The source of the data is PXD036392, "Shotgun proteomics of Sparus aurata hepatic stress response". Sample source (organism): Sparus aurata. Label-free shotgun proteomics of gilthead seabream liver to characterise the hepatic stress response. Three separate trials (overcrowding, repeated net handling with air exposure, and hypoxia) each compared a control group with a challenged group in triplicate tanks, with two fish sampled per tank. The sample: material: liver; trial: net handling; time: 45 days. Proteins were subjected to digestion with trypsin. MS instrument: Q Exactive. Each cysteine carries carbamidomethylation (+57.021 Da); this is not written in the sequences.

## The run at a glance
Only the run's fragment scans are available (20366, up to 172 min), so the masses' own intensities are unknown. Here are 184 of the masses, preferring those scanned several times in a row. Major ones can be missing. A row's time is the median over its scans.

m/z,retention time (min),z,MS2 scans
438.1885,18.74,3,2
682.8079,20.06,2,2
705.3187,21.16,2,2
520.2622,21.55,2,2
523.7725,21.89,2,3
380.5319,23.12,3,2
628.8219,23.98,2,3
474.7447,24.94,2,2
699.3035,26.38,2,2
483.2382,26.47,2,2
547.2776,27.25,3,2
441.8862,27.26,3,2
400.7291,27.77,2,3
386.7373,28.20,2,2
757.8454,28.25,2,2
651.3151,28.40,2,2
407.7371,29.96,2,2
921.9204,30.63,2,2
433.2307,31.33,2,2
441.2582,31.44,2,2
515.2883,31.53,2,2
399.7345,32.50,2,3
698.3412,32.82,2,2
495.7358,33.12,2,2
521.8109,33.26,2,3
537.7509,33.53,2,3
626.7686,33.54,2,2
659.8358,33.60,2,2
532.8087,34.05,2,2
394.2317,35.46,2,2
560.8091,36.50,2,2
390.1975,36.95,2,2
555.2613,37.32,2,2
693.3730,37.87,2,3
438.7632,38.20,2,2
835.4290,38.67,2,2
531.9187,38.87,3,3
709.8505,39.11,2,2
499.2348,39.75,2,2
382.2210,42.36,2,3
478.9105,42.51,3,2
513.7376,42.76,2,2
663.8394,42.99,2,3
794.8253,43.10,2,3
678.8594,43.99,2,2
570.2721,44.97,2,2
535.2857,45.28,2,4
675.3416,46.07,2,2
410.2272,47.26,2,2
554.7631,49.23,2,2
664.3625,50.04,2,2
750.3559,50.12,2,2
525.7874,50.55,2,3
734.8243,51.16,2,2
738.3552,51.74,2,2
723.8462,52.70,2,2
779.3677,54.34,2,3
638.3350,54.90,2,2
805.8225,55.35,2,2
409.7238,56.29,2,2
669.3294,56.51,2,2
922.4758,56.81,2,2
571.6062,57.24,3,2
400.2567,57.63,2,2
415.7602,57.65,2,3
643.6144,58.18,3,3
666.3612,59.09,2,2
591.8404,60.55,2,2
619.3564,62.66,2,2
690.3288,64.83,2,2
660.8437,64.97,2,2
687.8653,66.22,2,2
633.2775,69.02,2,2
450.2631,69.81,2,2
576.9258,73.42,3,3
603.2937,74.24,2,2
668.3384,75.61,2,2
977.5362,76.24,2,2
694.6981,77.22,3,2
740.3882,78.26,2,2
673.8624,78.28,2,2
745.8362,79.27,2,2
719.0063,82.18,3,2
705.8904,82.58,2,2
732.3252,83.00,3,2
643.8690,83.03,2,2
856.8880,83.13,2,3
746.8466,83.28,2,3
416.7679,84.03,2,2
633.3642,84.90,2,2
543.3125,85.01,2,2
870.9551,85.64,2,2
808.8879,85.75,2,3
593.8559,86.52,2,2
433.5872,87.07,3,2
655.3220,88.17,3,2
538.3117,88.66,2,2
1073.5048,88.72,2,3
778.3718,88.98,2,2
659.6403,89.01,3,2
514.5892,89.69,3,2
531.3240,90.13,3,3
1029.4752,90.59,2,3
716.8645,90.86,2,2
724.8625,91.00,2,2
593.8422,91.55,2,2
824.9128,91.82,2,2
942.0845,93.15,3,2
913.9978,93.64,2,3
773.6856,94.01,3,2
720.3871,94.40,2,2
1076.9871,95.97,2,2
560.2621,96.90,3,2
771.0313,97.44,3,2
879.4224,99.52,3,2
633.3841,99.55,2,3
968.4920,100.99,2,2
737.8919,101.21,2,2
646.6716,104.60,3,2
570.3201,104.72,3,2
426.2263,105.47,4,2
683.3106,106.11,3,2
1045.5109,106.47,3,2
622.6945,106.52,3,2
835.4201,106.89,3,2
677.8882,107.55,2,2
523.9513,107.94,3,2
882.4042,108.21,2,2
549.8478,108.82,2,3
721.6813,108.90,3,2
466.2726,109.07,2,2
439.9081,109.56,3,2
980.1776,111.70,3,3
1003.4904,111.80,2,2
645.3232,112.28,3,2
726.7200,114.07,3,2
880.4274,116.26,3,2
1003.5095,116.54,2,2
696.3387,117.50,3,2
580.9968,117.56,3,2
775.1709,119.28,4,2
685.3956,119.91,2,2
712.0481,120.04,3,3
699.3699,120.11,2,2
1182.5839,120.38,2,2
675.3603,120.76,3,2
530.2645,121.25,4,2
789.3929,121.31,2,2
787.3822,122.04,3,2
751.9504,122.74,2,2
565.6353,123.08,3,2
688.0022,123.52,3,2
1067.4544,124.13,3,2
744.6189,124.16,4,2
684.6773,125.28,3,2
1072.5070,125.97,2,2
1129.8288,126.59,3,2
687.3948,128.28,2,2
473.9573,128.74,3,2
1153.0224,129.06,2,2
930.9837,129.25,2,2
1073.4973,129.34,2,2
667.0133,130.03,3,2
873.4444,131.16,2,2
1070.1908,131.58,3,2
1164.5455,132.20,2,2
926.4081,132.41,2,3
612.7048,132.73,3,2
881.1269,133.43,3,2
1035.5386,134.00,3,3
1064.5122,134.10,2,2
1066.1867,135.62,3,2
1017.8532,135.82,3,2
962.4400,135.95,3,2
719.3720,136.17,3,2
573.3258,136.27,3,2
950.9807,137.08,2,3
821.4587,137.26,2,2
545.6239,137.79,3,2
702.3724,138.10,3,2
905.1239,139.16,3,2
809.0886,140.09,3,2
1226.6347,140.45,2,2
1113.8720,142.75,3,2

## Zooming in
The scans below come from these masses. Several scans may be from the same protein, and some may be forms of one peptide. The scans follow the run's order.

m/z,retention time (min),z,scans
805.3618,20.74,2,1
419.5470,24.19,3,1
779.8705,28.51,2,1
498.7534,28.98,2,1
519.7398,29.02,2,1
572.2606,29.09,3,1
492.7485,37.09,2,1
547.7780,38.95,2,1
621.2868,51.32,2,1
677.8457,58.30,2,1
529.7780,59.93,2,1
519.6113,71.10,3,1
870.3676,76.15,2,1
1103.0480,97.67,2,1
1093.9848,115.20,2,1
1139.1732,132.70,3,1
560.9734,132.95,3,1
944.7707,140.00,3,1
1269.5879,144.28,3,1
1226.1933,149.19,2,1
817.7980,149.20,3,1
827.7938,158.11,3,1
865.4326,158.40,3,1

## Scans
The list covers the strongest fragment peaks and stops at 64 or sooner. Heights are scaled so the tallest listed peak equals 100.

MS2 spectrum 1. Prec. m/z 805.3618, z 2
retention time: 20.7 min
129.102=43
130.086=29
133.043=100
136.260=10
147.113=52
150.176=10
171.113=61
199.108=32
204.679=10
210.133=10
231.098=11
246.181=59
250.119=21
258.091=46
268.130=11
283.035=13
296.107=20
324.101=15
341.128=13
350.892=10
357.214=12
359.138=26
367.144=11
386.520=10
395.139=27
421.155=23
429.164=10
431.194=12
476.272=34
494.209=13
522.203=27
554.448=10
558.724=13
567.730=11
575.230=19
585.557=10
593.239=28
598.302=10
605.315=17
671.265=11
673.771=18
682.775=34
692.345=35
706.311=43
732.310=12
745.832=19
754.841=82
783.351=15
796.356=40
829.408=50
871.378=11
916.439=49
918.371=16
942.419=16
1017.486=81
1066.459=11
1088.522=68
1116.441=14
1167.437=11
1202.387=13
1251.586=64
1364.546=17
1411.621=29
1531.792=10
Peptide matches:
  TPCYATSHSETEVK 0.75
  none of these 0.25
Peak annotations:
m/z 147.113: y1
m/z 246.181: y2
m/z 476.272: y4
m/z 605.315: y5
m/z 692.345: y6
m/z 829.408: y7
m/z 916.439: y8
m/z 1017.486: y9
m/z 1088.522: y10
m/z 1251.586: y11
m/z 1411.621: y12
m/z 706.311: y12++
m/z 754.841: y13++
m/z 199.108: b2
m/z 359.138: b3
m/z 522.203: b4
m/z 593.239: b5
m/z 918.371: b8
m/z 567.730: b10++
m/z 1364.546: b12
m/z 682.775: b12++
m/z 732.310: b13++
m/z 129.102: y1-H2O
m/z 130.086: y1-NH3
m/z 357.214: y3-H2O
m/z 745.832: y13-H2O++
m/z 341.128: b3-H2O
m/z 575.230: b5-H2O
m/z 494.209: b9-H2O++
m/z 1116.441: b10-H2O
m/z 558.724: b10-H2O++
m/z 673.771: b12-H2O++
m/z 171.113: a2
m/z 796.356: precursor-H2O++
m/z 231.098: int. ET
m/z 258.091: int. PC
m/z 296.107: int. CY-CO
m/z 324.101: int. CY
m/z 395.139: int. CYA
m/z 421.155: int. PCY
m/z 133.043: imm C(cam)

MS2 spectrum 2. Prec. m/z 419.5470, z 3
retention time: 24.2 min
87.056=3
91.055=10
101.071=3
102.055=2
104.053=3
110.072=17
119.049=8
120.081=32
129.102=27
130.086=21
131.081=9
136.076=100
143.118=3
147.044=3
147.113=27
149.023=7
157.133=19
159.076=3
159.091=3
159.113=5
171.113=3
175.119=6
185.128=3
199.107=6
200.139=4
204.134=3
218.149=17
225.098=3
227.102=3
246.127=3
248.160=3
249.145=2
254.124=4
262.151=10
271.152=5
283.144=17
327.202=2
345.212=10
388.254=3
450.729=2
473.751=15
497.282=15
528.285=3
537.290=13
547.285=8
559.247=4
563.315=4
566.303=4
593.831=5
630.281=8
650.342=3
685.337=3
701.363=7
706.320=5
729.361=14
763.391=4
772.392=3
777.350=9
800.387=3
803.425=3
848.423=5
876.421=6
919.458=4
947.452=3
Peptide matches:
  YFTERGDAVAK 0.99
From: Proteasome activator subunit 2 (PSME2, A0A671YD76)
Peak annotations:
m/z 147.113: y1
m/z 218.149: y2
m/z 159.113: y3++
m/z 388.254: y4
m/z 473.751: y9++
m/z 547.285: y10++
m/z 129.102: y1-H2O
m/z 130.086: y1-NH3
m/z 200.139: y2-H2O
m/z 283.144: a2
m/z 143.118: int. AV-CO
m/z 171.113: int. AV
m/z 102.055: imm E
m/z 120.081: imm F
m/z 136.076: imm Y

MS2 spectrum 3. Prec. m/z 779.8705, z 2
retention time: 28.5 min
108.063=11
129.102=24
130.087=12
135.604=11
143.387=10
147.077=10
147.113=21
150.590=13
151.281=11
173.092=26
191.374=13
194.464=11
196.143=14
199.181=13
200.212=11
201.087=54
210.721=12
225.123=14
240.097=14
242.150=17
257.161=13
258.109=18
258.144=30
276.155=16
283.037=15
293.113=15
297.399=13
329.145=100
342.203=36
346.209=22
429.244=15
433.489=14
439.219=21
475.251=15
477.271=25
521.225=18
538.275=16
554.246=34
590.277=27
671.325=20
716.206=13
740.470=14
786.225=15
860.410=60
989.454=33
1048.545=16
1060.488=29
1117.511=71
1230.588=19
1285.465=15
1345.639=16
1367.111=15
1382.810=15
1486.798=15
Peptide matches:
  AEQLGAEGNVDEAQK 0.99
From: LUC7-like (S. cerevisiae) (LUC7L, A0A671WAA6)
Peak annotations:
m/z 147.113: y1
m/z 346.209: y3
m/z 475.251: y4
m/z 590.277: y5
m/z 860.410: y8
m/z 989.454: y9
m/z 1060.488: y10
m/z 1117.511: y11
m/z 1230.588: y12
m/z 201.087: b2
m/z 329.145: b3
m/z 129.102: y1-H2O
m/z 130.087: y1-NH3
m/z 257.161: y2-H2O
m/z 258.144: y2-NH3
m/z 173.092: a2
m/z 240.097: int. EQ-H2O
m/z 242.150: int. QL
m/z 258.109: int. EQ

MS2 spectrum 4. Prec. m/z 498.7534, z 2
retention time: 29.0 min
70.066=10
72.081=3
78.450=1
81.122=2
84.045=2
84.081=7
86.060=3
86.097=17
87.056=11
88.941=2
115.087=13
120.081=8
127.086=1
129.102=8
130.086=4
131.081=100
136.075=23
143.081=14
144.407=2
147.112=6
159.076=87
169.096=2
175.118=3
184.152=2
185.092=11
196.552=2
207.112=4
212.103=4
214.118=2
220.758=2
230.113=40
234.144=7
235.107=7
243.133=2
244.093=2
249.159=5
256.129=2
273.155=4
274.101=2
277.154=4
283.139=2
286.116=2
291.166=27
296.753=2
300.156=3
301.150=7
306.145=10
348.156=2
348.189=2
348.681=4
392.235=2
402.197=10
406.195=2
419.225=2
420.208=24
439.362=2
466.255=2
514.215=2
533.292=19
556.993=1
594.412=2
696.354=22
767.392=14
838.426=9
Peptide matches:
  SAAAYIEGSK 0.99
From: ATP synthase subunit d, mitochondrial (LOC115584057, A0A671TY78)
Peak annotations:
m/z 147.112: y1
m/z 234.144: y2
m/z 291.166: y3
m/z 420.208: y4
m/z 533.292: y5
m/z 696.354: y6
m/z 348.681: y6++
m/z 767.392: y7
m/z 838.426: y8
m/z 159.076: b2
m/z 230.113: b3
m/z 301.150: b4
m/z 129.102: y1-H2O
m/z 130.086: y1-NH3
m/z 273.155: y3-H2O
m/z 402.197: y4-H2O
m/z 212.103: b3-H2O
m/z 283.139: b4-H2O
m/z 131.081: a2
m/z 115.087: int. AA-CO
m/z 143.081: int. AA
m/z 207.112: int. AY-CO
m/z 214.118: int. AAA
m/z 235.107: int. AY
m/z 243.133: int. IE
m/z 249.159: int. YI-CO
m/z 274.101: int. EGS
m/z 277.154: int. YI
m/z 300.156: int. IEG
m/z 306.145: int. AAY
m/z 348.189: int. AYI
m/z 406.195: int. YIE
m/z 419.225: int. AAYI
m/z 84.045: imm E-H2O
m/z 84.081: imm K-NH3
m/z 86.097: imm L/I
m/z 136.075: imm Y

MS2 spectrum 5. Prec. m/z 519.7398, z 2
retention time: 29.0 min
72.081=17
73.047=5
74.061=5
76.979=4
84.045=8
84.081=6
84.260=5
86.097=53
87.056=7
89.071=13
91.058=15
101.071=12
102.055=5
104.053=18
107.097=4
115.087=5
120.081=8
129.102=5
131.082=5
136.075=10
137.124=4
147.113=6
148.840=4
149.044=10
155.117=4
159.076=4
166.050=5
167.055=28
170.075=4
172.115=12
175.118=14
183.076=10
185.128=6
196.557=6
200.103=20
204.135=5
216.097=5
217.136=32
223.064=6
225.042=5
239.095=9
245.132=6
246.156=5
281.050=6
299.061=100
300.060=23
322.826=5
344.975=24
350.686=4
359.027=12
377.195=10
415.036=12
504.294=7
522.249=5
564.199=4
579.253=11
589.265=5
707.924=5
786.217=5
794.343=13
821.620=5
Peptide matches:
  MLSQSDMAR 0.99
From: Programmed cell death protein 4 (pdcd4a, A0A671X7B3)
Peak annotations:
m/z 175.118: y1
m/z 246.156: y2
m/z 377.195: y3
m/z 579.253: y5
m/z 794.343: y7
m/z 245.132: b2
m/z 217.136: a2
m/z 84.045: imm Q-NH3
m/z 86.097: imm L/I
m/z 101.071: imm Q
m/z 104.053: imm M

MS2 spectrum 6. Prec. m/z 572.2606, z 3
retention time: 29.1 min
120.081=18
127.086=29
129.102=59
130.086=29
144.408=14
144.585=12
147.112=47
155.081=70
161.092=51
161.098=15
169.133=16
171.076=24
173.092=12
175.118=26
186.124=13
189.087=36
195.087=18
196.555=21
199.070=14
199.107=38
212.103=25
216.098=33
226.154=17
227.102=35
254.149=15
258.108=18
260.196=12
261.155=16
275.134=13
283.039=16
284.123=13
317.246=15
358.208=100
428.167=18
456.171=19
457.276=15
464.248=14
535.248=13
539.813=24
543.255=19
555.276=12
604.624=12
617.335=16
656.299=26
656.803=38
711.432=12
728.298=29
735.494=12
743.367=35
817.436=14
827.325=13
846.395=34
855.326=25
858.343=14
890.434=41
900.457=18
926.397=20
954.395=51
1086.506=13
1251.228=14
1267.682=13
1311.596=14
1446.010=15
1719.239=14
Peptide matches:
  TSSQPEGGDFDHVPNK 0.90
From: Metaxin (MTX1, A0A671WW56)
Peak annotations:
m/z 147.112: y1
m/z 261.155: y2
m/z 358.208: y3
m/z 457.276: y4
m/z 543.255: y10++
m/z 1311.596: y12
m/z 656.299: y12++
m/z 189.087: b2
m/z 129.102: y1-H2O
m/z 130.086: y1-NH3
m/z 171.076: b2-H2O
m/z 258.108: b3-H2O
m/z 161.092: a2
m/z 284.123: int. PEG
m/z 456.171: int. PEGGD
m/z 120.081: imm F
m/z 656.803: y12++ isotope

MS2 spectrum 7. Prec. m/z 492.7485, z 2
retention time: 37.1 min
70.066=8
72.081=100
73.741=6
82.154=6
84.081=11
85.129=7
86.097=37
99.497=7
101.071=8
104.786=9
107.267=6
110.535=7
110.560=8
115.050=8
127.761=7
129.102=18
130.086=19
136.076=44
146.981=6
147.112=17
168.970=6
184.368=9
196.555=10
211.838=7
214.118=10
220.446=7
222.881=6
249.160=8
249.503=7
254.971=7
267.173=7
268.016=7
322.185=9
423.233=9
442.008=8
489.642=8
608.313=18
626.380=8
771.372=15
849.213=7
Peptide matches:
  GGVYGQTFR 0.99
From: Alanine--glyoxylate aminotransferase 2, mitochondrial (AGXT2, A0A671W0F8)
Peak annotations:
m/z 322.185: y2
m/z 423.233: y3
m/z 608.313: y5
m/z 771.372: y6
m/z 115.050: b2
m/z 214.118: b3
m/z 72.081: imm V
m/z 101.071: imm Q
m/z 136.076: imm Y

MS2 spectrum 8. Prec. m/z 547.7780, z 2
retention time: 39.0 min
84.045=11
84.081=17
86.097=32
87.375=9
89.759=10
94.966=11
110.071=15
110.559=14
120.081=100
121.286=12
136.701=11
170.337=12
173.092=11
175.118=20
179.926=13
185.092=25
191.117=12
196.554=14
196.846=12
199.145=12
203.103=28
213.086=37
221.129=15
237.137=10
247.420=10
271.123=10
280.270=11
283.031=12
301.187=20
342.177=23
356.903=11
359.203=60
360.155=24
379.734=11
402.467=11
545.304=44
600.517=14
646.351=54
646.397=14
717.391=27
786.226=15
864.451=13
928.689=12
Peptide matches:
  ETFATSVPSR 0.99
From: Alanine--glyoxylate aminotransferase 2, mitochondrial (AGXT2, A0A671W0F8)
Peak annotations:
m/z 175.118: y1
m/z 359.203: y3
m/z 545.304: y5
m/z 646.351: y6
m/z 717.391: y7
m/z 864.451: y8
m/z 342.177: y3-NH3
m/z 213.086: b2-H2O
m/z 360.155: b3-H2O
m/z 203.103: a2
m/z 173.092: int. AT
m/z 185.092: int. PS
m/z 84.045: imm E-H2O
m/z 120.081: imm F

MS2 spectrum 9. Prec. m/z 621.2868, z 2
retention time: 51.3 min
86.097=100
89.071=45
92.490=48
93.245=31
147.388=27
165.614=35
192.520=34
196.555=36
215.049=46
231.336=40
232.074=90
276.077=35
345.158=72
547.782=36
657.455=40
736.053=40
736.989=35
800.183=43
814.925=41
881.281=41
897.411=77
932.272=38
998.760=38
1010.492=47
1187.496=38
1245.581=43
Peptide matches:
  ACLACSSPFTK 0.60
  none of these 0.40
From: Xanthine dehydrogenase/oxidase (LOC115577014, A0A671YSL1), if the peptide is right
Peak annotations:
m/z 897.411: y8
m/z 1010.492: y9
m/z 232.074: b2
m/z 345.158: b3
m/z 86.097: imm L/I

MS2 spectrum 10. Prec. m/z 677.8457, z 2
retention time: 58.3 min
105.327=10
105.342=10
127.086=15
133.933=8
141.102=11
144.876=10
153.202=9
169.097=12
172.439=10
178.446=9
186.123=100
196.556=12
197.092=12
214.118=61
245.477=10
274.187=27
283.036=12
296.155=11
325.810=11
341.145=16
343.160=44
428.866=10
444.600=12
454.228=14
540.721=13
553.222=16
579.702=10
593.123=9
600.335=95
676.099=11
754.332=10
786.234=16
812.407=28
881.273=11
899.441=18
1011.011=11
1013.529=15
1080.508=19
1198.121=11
Peptide matches:
  NVELSPDPNEIK 0.90
From: isopentenyl-diphosphate Delta-isomerase (IDI1, A0A671Z182)
Peak annotations:
m/z 600.335: y5
m/z 812.407: y7
m/z 899.441: y8
m/z 214.118: b2
m/z 343.160: b3
m/z 197.092: b2-NH3
m/z 186.123: a2
m/z 341.145: int. PNE
m/z 454.228: int. PNEI
m/z 553.222: int. PDPNE

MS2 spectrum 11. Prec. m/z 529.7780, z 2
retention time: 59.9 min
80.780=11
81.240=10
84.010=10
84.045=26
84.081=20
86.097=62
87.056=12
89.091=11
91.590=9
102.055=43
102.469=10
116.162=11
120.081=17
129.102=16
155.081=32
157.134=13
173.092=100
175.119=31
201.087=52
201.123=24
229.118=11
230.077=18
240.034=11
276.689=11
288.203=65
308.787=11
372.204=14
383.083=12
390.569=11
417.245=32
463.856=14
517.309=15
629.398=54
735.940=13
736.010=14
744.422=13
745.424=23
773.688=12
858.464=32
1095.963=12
Peptide matches:
  AENDVLELR 0.99
From: C1q domain-containing protein (LOC115576181, A0A671XYN3)
Peak annotations:
m/z 175.119: y1
m/z 288.203: y2
m/z 417.245: y3
m/z 629.398: y5
m/z 744.422: y6
m/z 858.464: y7
m/z 201.087: b2
m/z 173.092: a2
m/z 230.077: int. ND
m/z 84.045: imm E-H2O
m/z 86.097: imm L/I
m/z 87.056: imm N
m/z 102.055: imm E

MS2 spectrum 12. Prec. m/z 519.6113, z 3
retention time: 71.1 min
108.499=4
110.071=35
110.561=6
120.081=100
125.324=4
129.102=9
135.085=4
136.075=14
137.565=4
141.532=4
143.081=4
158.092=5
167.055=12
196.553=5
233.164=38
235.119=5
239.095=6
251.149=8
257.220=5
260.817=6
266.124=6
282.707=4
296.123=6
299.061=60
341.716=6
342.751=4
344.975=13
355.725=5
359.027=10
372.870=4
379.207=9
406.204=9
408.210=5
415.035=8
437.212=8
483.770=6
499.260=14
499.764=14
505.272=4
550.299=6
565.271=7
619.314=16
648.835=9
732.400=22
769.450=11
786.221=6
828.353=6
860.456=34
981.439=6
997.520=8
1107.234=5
Peptide matches:
  FLADIHQINVSGSR 0.99
From: NADH dehydrogenase [ubiquinone] 1 alpha subcomplex subunit 12 (NDUFA12, A0A0F6MX42)
Peak annotations:
m/z 406.204: y4
m/z 505.272: y5
m/z 619.314: y6
m/z 732.400: y7
m/z 860.456: y8
m/z 997.520: y9
m/z 499.260: y9++
m/z 648.835: y12++
m/z 158.092: y1-NH3
m/z 233.164: a2
m/z 251.149: int. IH
m/z 266.124: int. HQ
m/z 379.207: int. IHQ
m/z 437.212: int. ADIH
m/z 110.071: imm H
m/z 120.081: imm F
m/z 499.764: y9++ isotope

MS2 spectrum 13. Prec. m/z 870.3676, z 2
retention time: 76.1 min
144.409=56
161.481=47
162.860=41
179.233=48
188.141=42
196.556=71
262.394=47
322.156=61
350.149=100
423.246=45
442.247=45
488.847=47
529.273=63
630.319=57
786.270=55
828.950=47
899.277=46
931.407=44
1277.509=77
Peptide matches:
  YWLGCEGEDTPDAAR 0.90
From: Vitronectin (VTN, A0A671WA49)
Peak annotations:
m/z 529.273: y5
m/z 630.319: y6
m/z 931.407: y9
m/z 1277.509: y12
m/z 350.149: b2
m/z 322.156: a2

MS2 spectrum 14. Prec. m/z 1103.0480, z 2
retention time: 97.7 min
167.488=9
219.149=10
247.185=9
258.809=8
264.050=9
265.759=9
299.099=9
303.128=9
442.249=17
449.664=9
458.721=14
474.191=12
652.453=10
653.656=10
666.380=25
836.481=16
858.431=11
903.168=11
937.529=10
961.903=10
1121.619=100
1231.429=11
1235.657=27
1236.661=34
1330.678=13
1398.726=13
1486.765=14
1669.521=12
Peptide matches:
  VFSNTGNSYNPSTGIFTATVK 0.90
From: C1q domain-containing protein (LOC115576181, A0A671XYN3)
Peak annotations:
m/z 666.380: y6
m/z 836.481: y8
m/z 937.529: y9
m/z 1121.619: y11
m/z 1235.657: y12
m/z 1398.726: y13
m/z 219.149: a2
m/z 303.128: int. SNT
m/z 1236.661: y12 isotope

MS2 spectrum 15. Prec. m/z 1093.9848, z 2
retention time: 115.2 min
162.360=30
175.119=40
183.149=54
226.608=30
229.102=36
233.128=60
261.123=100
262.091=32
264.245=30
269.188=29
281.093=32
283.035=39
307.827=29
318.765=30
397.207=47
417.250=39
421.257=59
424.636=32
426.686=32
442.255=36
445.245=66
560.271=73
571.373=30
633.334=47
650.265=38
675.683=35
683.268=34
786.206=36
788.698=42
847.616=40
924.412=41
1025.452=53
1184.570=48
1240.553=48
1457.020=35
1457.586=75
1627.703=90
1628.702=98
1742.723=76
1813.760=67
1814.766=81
Peptide matches:
  YPIAN(+0.98)GLGCTNTMCPDVFR 0.99
From: Alanine--glyoxylate aminotransferase 2, mitochondrial (AGXT2, A0A671W0F8)
Peak annotations:
m/z 175.119: y1
m/z 421.257: y3
m/z 633.334: y5
m/z 924.412: y7
m/z 1025.452: y8
m/z 1240.553: y10
m/z 1457.586: y12
m/z 1627.703: y14
m/z 1742.723: y15
m/z 1813.760: y16
m/z 261.123: b2
m/z 445.245: b4
m/z 560.271: b5
m/z 233.128: a2
m/z 417.250: a4
m/z 397.207: int. PIAN(+0.98)
m/z 1628.702: y14 isotope
m/z 1814.766: y16 isotope

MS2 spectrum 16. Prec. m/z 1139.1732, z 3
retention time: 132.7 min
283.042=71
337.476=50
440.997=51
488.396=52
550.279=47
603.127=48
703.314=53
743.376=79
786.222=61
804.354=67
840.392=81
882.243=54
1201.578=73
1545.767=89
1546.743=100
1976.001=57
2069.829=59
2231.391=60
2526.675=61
Peptide matches: not identified

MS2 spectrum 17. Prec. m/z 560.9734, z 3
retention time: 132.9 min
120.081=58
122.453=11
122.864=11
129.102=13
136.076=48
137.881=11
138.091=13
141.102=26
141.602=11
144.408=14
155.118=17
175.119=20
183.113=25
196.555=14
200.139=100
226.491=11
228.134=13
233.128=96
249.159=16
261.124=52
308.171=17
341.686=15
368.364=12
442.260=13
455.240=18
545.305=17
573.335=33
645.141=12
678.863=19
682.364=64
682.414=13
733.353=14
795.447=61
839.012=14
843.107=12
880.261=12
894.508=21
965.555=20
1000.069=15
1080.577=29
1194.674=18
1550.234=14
Peptide matches:
  NLPYIDAVIHEIQR 0.99
From: Cytochrome P450 2K1-like (LOC115574775, A0A671YLX0)
Peak annotations:
m/z 175.119: y1
m/z 545.305: y4
m/z 682.364: y5
m/z 341.686: y5++
m/z 795.447: y6
m/z 894.508: y7
m/z 965.555: y8
m/z 1080.577: y9
m/z 678.863: y11++
m/z 228.134: b2
m/z 200.139: a2
m/z 233.128: int. PY-CO
m/z 261.124: int. PY
m/z 136.076: imm Y

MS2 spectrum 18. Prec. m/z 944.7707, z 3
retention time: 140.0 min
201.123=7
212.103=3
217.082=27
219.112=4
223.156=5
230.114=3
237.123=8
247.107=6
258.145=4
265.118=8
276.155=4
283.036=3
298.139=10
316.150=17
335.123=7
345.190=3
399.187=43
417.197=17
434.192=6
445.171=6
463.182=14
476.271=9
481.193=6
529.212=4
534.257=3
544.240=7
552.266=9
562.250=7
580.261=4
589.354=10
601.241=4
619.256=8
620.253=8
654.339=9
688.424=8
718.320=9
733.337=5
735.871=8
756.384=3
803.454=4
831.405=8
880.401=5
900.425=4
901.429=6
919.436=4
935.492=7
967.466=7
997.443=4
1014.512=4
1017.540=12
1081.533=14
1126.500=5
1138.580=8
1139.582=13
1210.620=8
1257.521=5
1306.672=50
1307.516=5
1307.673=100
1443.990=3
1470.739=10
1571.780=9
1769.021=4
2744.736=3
Peptide matches:
  HIMGVNVSEYMSLLMEEDEDAYKK selected as M+1 0.60
  none of these 0.40
From: Large ribosomal subunit protein uL18 (RPL5, A0A671V307), if the peptide is right
Peak annotations:
m/z 997.443: y8
m/z 1126.500: y9
m/z 1257.521: y10
m/z 967.466: b9
m/z 620.253: y10-H2O++
m/z 733.337: y12-H2O++
m/z 223.156: a2

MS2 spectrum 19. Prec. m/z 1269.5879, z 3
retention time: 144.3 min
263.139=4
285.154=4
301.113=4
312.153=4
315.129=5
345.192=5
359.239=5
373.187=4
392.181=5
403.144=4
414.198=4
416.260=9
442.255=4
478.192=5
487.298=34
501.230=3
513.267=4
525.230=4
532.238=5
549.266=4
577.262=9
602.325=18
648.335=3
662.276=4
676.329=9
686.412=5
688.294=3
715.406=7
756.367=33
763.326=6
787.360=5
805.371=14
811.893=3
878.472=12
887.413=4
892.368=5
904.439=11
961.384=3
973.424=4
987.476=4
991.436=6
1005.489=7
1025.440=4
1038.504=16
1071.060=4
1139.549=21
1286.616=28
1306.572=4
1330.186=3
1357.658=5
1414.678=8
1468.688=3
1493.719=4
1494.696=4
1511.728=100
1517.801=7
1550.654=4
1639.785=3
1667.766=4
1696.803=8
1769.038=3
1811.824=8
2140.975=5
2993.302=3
Peptide matches:
  VYEGQVEVTGDEFNVESIDGQPGAFTCYLDAGLAR 0.99
From: Large ribosomal subunit protein uL18 (RPL5, A0A671V307)
Peak annotations:
m/z 359.239: y3
m/z 416.260: y4
m/z 487.298: y5
m/z 602.325: y6
m/z 715.406: y7
m/z 878.472: y8
m/z 1038.504: y9
m/z 1139.549: y10
m/z 1286.616: y11
m/z 1357.658: y12
m/z 1414.678: y13
m/z 1511.728: y14
m/z 756.367: y14++
m/z 1639.785: y15
m/z 1696.803: y16
m/z 1811.824: y17
m/z 2140.975: y20
m/z 263.139: b2
m/z 392.181: b3
m/z 577.262: b5
m/z 676.329: b6
m/z 805.371: b7
m/z 904.439: b8
m/z 1005.489: b9
m/z 1306.572: b12
m/z 1493.719: y14-H2O
m/z 1494.696: y14-NH3
m/z 787.360: b7-H2O
m/z 887.413: b8-NH3
m/z 987.476: b9-H2O
m/z 1550.654: b14-NH3
m/z 549.266: a5
m/z 648.335: a6
m/z 285.154: int. GQV
m/z 301.113: int. DGQ
m/z 315.129: int. EGQ
m/z 373.187: int. PGAF
m/z 403.144: int. TGDE
m/z 414.198: int. EGQV
m/z 478.192: int. YEGQ

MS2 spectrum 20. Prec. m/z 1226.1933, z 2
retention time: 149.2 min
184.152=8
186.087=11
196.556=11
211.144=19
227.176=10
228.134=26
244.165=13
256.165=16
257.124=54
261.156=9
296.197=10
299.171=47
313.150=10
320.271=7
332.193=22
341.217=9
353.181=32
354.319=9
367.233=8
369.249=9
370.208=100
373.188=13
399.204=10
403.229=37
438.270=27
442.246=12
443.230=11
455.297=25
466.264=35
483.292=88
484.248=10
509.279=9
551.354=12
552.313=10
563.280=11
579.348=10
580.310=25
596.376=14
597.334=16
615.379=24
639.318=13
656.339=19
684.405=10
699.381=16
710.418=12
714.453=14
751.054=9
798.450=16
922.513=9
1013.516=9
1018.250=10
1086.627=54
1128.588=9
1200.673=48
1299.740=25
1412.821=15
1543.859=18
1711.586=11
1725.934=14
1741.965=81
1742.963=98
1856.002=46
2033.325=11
Peptide matches:
  INAALINPTMLVNPFQVLVAANK 0.98
From: EKC/KEOPS complex subunit TPRKB (tprkb, A0A671YSS6)
Peak annotations:
m/z 261.156: y2
m/z 332.193: y3
m/z 403.229: y4
m/z 615.379: y6
m/z 714.453: y7
m/z 1086.627: y10
m/z 1200.673: y11
m/z 1299.740: y12
m/z 1412.821: y13
m/z 1543.859: y14
m/z 1741.965: y16
m/z 1856.002: y17
m/z 228.134: b2
m/z 299.171: b3
m/z 370.208: b4
m/z 483.292: b5
m/z 596.376: b6
m/z 710.418: b7
m/z 353.181: b4-NH3
m/z 466.264: b5-NH3
m/z 579.348: b6-NH3
m/z 455.297: a5
m/z 186.087: int. NA
m/z 227.176: int. LI
m/z 256.165: int. AAL
m/z 257.124: int. NAA
m/z 313.150: int. NPT
m/z 341.217: int. LIN
m/z 369.249: int. AALI
m/z 373.188: int. PFQ
m/z 438.270: int. LINP
m/z 443.230: int. PTML
m/z 656.339: int. PTMLVN
m/z 684.405: int. PFQVLV
m/z 1742.963: y16 isotope

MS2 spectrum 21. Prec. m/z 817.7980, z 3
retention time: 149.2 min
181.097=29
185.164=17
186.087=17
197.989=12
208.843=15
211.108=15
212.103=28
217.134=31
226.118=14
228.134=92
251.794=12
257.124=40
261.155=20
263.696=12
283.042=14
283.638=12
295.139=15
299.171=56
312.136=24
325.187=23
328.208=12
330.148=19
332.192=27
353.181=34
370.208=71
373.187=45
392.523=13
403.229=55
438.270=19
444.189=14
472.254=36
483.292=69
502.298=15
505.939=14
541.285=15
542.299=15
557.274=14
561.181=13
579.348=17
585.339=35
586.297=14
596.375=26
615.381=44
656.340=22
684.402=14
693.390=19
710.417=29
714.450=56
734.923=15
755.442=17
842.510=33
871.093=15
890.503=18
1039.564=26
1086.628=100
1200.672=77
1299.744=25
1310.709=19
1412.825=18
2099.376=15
The same neutral mass as scan 20, at another charge and at about the same time. Recurring here: that scan's y3, y4, y6, y7, y10, y11, y12 and y13.
Peptide matches:
  INAALINPTMLVNPFQVLVAANK 0.99
From: EKC/KEOPS complex subunit TPRKB (tprkb, A0A671YSS6)
Peak annotations:
m/z 261.155: y2
m/z 332.192: y3
m/z 403.229: y4
m/z 502.298: y5
m/z 615.381: y6
m/z 714.450: y7
m/z 842.510: y8
m/z 1086.628: y10
m/z 1200.672: y11
m/z 1299.744: y12
m/z 1412.825: y13
m/z 228.134: b2
m/z 299.171: b3
m/z 370.208: b4
m/z 483.292: b5
m/z 596.375: b6
m/z 710.417: b7
m/z 1039.564: b10
m/z 211.108: b2-NH3
m/z 353.181: b4-NH3
m/z 579.348: b6-NH3
m/z 693.390: b7-NH3
m/z 890.503: b9-H2O
m/z 186.087: int. NA
m/z 212.103: int. NP
m/z 257.124: int. NAA
m/z 312.136: int. PTM-H2O
m/z 325.187: int. INP
m/z 330.148: int. PTM
m/z 373.187: int. PFQ
m/z 438.270: int. LINP
m/z 444.189: int. NPTM
m/z 472.254: int. PFQV
m/z 542.299: int. PTMLV
m/z 585.339: int. PFQVL
m/z 656.340: int. PTMLVN
m/z 684.402: int. PFQVLV

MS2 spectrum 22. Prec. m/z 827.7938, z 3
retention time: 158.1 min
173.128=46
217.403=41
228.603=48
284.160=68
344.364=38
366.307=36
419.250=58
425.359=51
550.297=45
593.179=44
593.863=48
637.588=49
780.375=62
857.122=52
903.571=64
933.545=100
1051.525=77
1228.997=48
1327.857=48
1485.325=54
Peptide matches:
  SPVPVLPLVINGLMSALGCMATLK 0.60
  none of these 0.40
From: UDP-N-acetylglucosamine--dolichyl-phosphate N-acetylglucosaminephosphotransferase (DPAGT1, A0A671YMI3), if the peptide is right
Peak annotations:
m/z 780.375: y7
m/z 1051.525: y10
m/z 284.160: b3

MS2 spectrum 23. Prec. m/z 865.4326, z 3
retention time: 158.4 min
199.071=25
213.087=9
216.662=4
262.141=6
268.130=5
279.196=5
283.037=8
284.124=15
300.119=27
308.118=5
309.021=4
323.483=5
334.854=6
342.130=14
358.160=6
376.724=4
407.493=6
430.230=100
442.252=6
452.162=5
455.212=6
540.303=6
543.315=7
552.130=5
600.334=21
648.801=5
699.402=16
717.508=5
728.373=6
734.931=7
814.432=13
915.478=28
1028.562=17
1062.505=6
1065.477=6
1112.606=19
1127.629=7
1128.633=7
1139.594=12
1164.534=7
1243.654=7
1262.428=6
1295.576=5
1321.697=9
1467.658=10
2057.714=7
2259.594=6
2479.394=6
Peptide matches:
  DTTPDELLSAVMTAVLTDVGLPADK plus a sodium ion in place of a proton (+21.982 Da), site not determined 0.90
From: Acetyl-CoA acyltransferase 1 (ACAA1, A0A671VMM4)
Peak annotations:
m/z 262.141: y2
m/z 430.230: y4
m/z 543.315: y5
m/z 600.334: y6
m/z 699.402: y7
m/z 814.432: y8
m/z 915.478: y9
m/z 1028.562: y10
m/z 1127.629: y11
m/z 1065.477: b10
m/z 1164.534: b11
m/z 1295.576: b12
m/z 1467.658: b14
m/z 213.087: int. PD
m/z 284.124: int. PAD
m/z 342.130: int. PDE
m/z 358.160: int. DEL
m/z 455.212: int. PDEL
m/z 1128.633: y11 isotope

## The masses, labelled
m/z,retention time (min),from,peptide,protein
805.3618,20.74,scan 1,TPCYATSHSETEVK (uncertain),-
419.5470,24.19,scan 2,YFTERGDAVAK,PSME2
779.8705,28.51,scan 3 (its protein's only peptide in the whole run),AEQLGAEGNVDEAQK,LUC7L (rests on one peptide)
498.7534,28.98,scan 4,SAAAYIEGSK,"ATP synthase subunit d, mitochondrial (A0A671TY78)"
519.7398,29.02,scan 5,MLSQSDMAR,pdcd4a
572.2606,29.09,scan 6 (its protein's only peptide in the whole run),TSSQPEGGDFDHVPNK,MTX1 (rests on one peptide)
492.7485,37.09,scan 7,GGVYGQTFR,AGXT2
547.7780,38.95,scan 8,ETFATSVPSR,AGXT2
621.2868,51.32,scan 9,ACLACSSPFTK (uncertain),"Xanthine dehydrogenase/oxidase (A0A671YSL1), if the peptide is right"
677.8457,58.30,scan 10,NVELSPDPNEIK,IDI1
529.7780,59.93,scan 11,AENDVLELR,C1q domain-containing protein (A0A671XYN3)
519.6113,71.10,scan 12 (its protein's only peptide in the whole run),FLADIHQINVSGSR,NDUFA12 (rests on one peptide)
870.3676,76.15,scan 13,YWLGCEGEDTPDAAR,VTN
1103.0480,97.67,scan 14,VFSNTGNSYNPSTGIFTATVK,C1q domain-containing protein (A0A671XYN3)
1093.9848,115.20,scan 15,YPIAN(+0.98)GLGCTNTMCPDVFR,AGXT2
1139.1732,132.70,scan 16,unlabelled,-
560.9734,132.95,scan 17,NLPYIDAVIHEIQR,Cytochrome P450 2K1-like (A0A671YLX0)
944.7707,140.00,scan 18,HIMGVNVSEYMSLLMEEDEDAYKK selected as M+1 (uncertain),"RPL5, if the peptide is right"
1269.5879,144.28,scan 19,VYEGQVEVTGDEFNVESIDGQPGAFTCYLDAGLAR,RPL5
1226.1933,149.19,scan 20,INAALINPTMLVNPFQVLVAANK,tprkb
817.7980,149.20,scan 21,INAALINPTMLVNPFQVLVAANK,tprkb
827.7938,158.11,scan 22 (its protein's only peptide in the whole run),SPVPVLPLVINGLMSALGCMATLK (uncertain),"DPAGT1, if the peptide is right (rests on one peptide)"
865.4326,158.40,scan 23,DTTPDELLSAVMTAVLTDVGLPADK with a sodium ion in place of a proton (+21.982 Da); the site is not settled,ACAA1

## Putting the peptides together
- Scans 7, 8 and 15: 3 peptides of Alanine--glyoxylate aminotransferase 2, mitochondrial (AGXT2, A0A671W0F8). These scans cover residues 220-238, 276-285 and 478-486 of its 516 residues.
- Scans 11 and 14: 2 peptides of C1q domain-containing protein (LOC115576181, A0A671XYN3). These scans cover residues 73-81 and 114-134 of its 221 residues.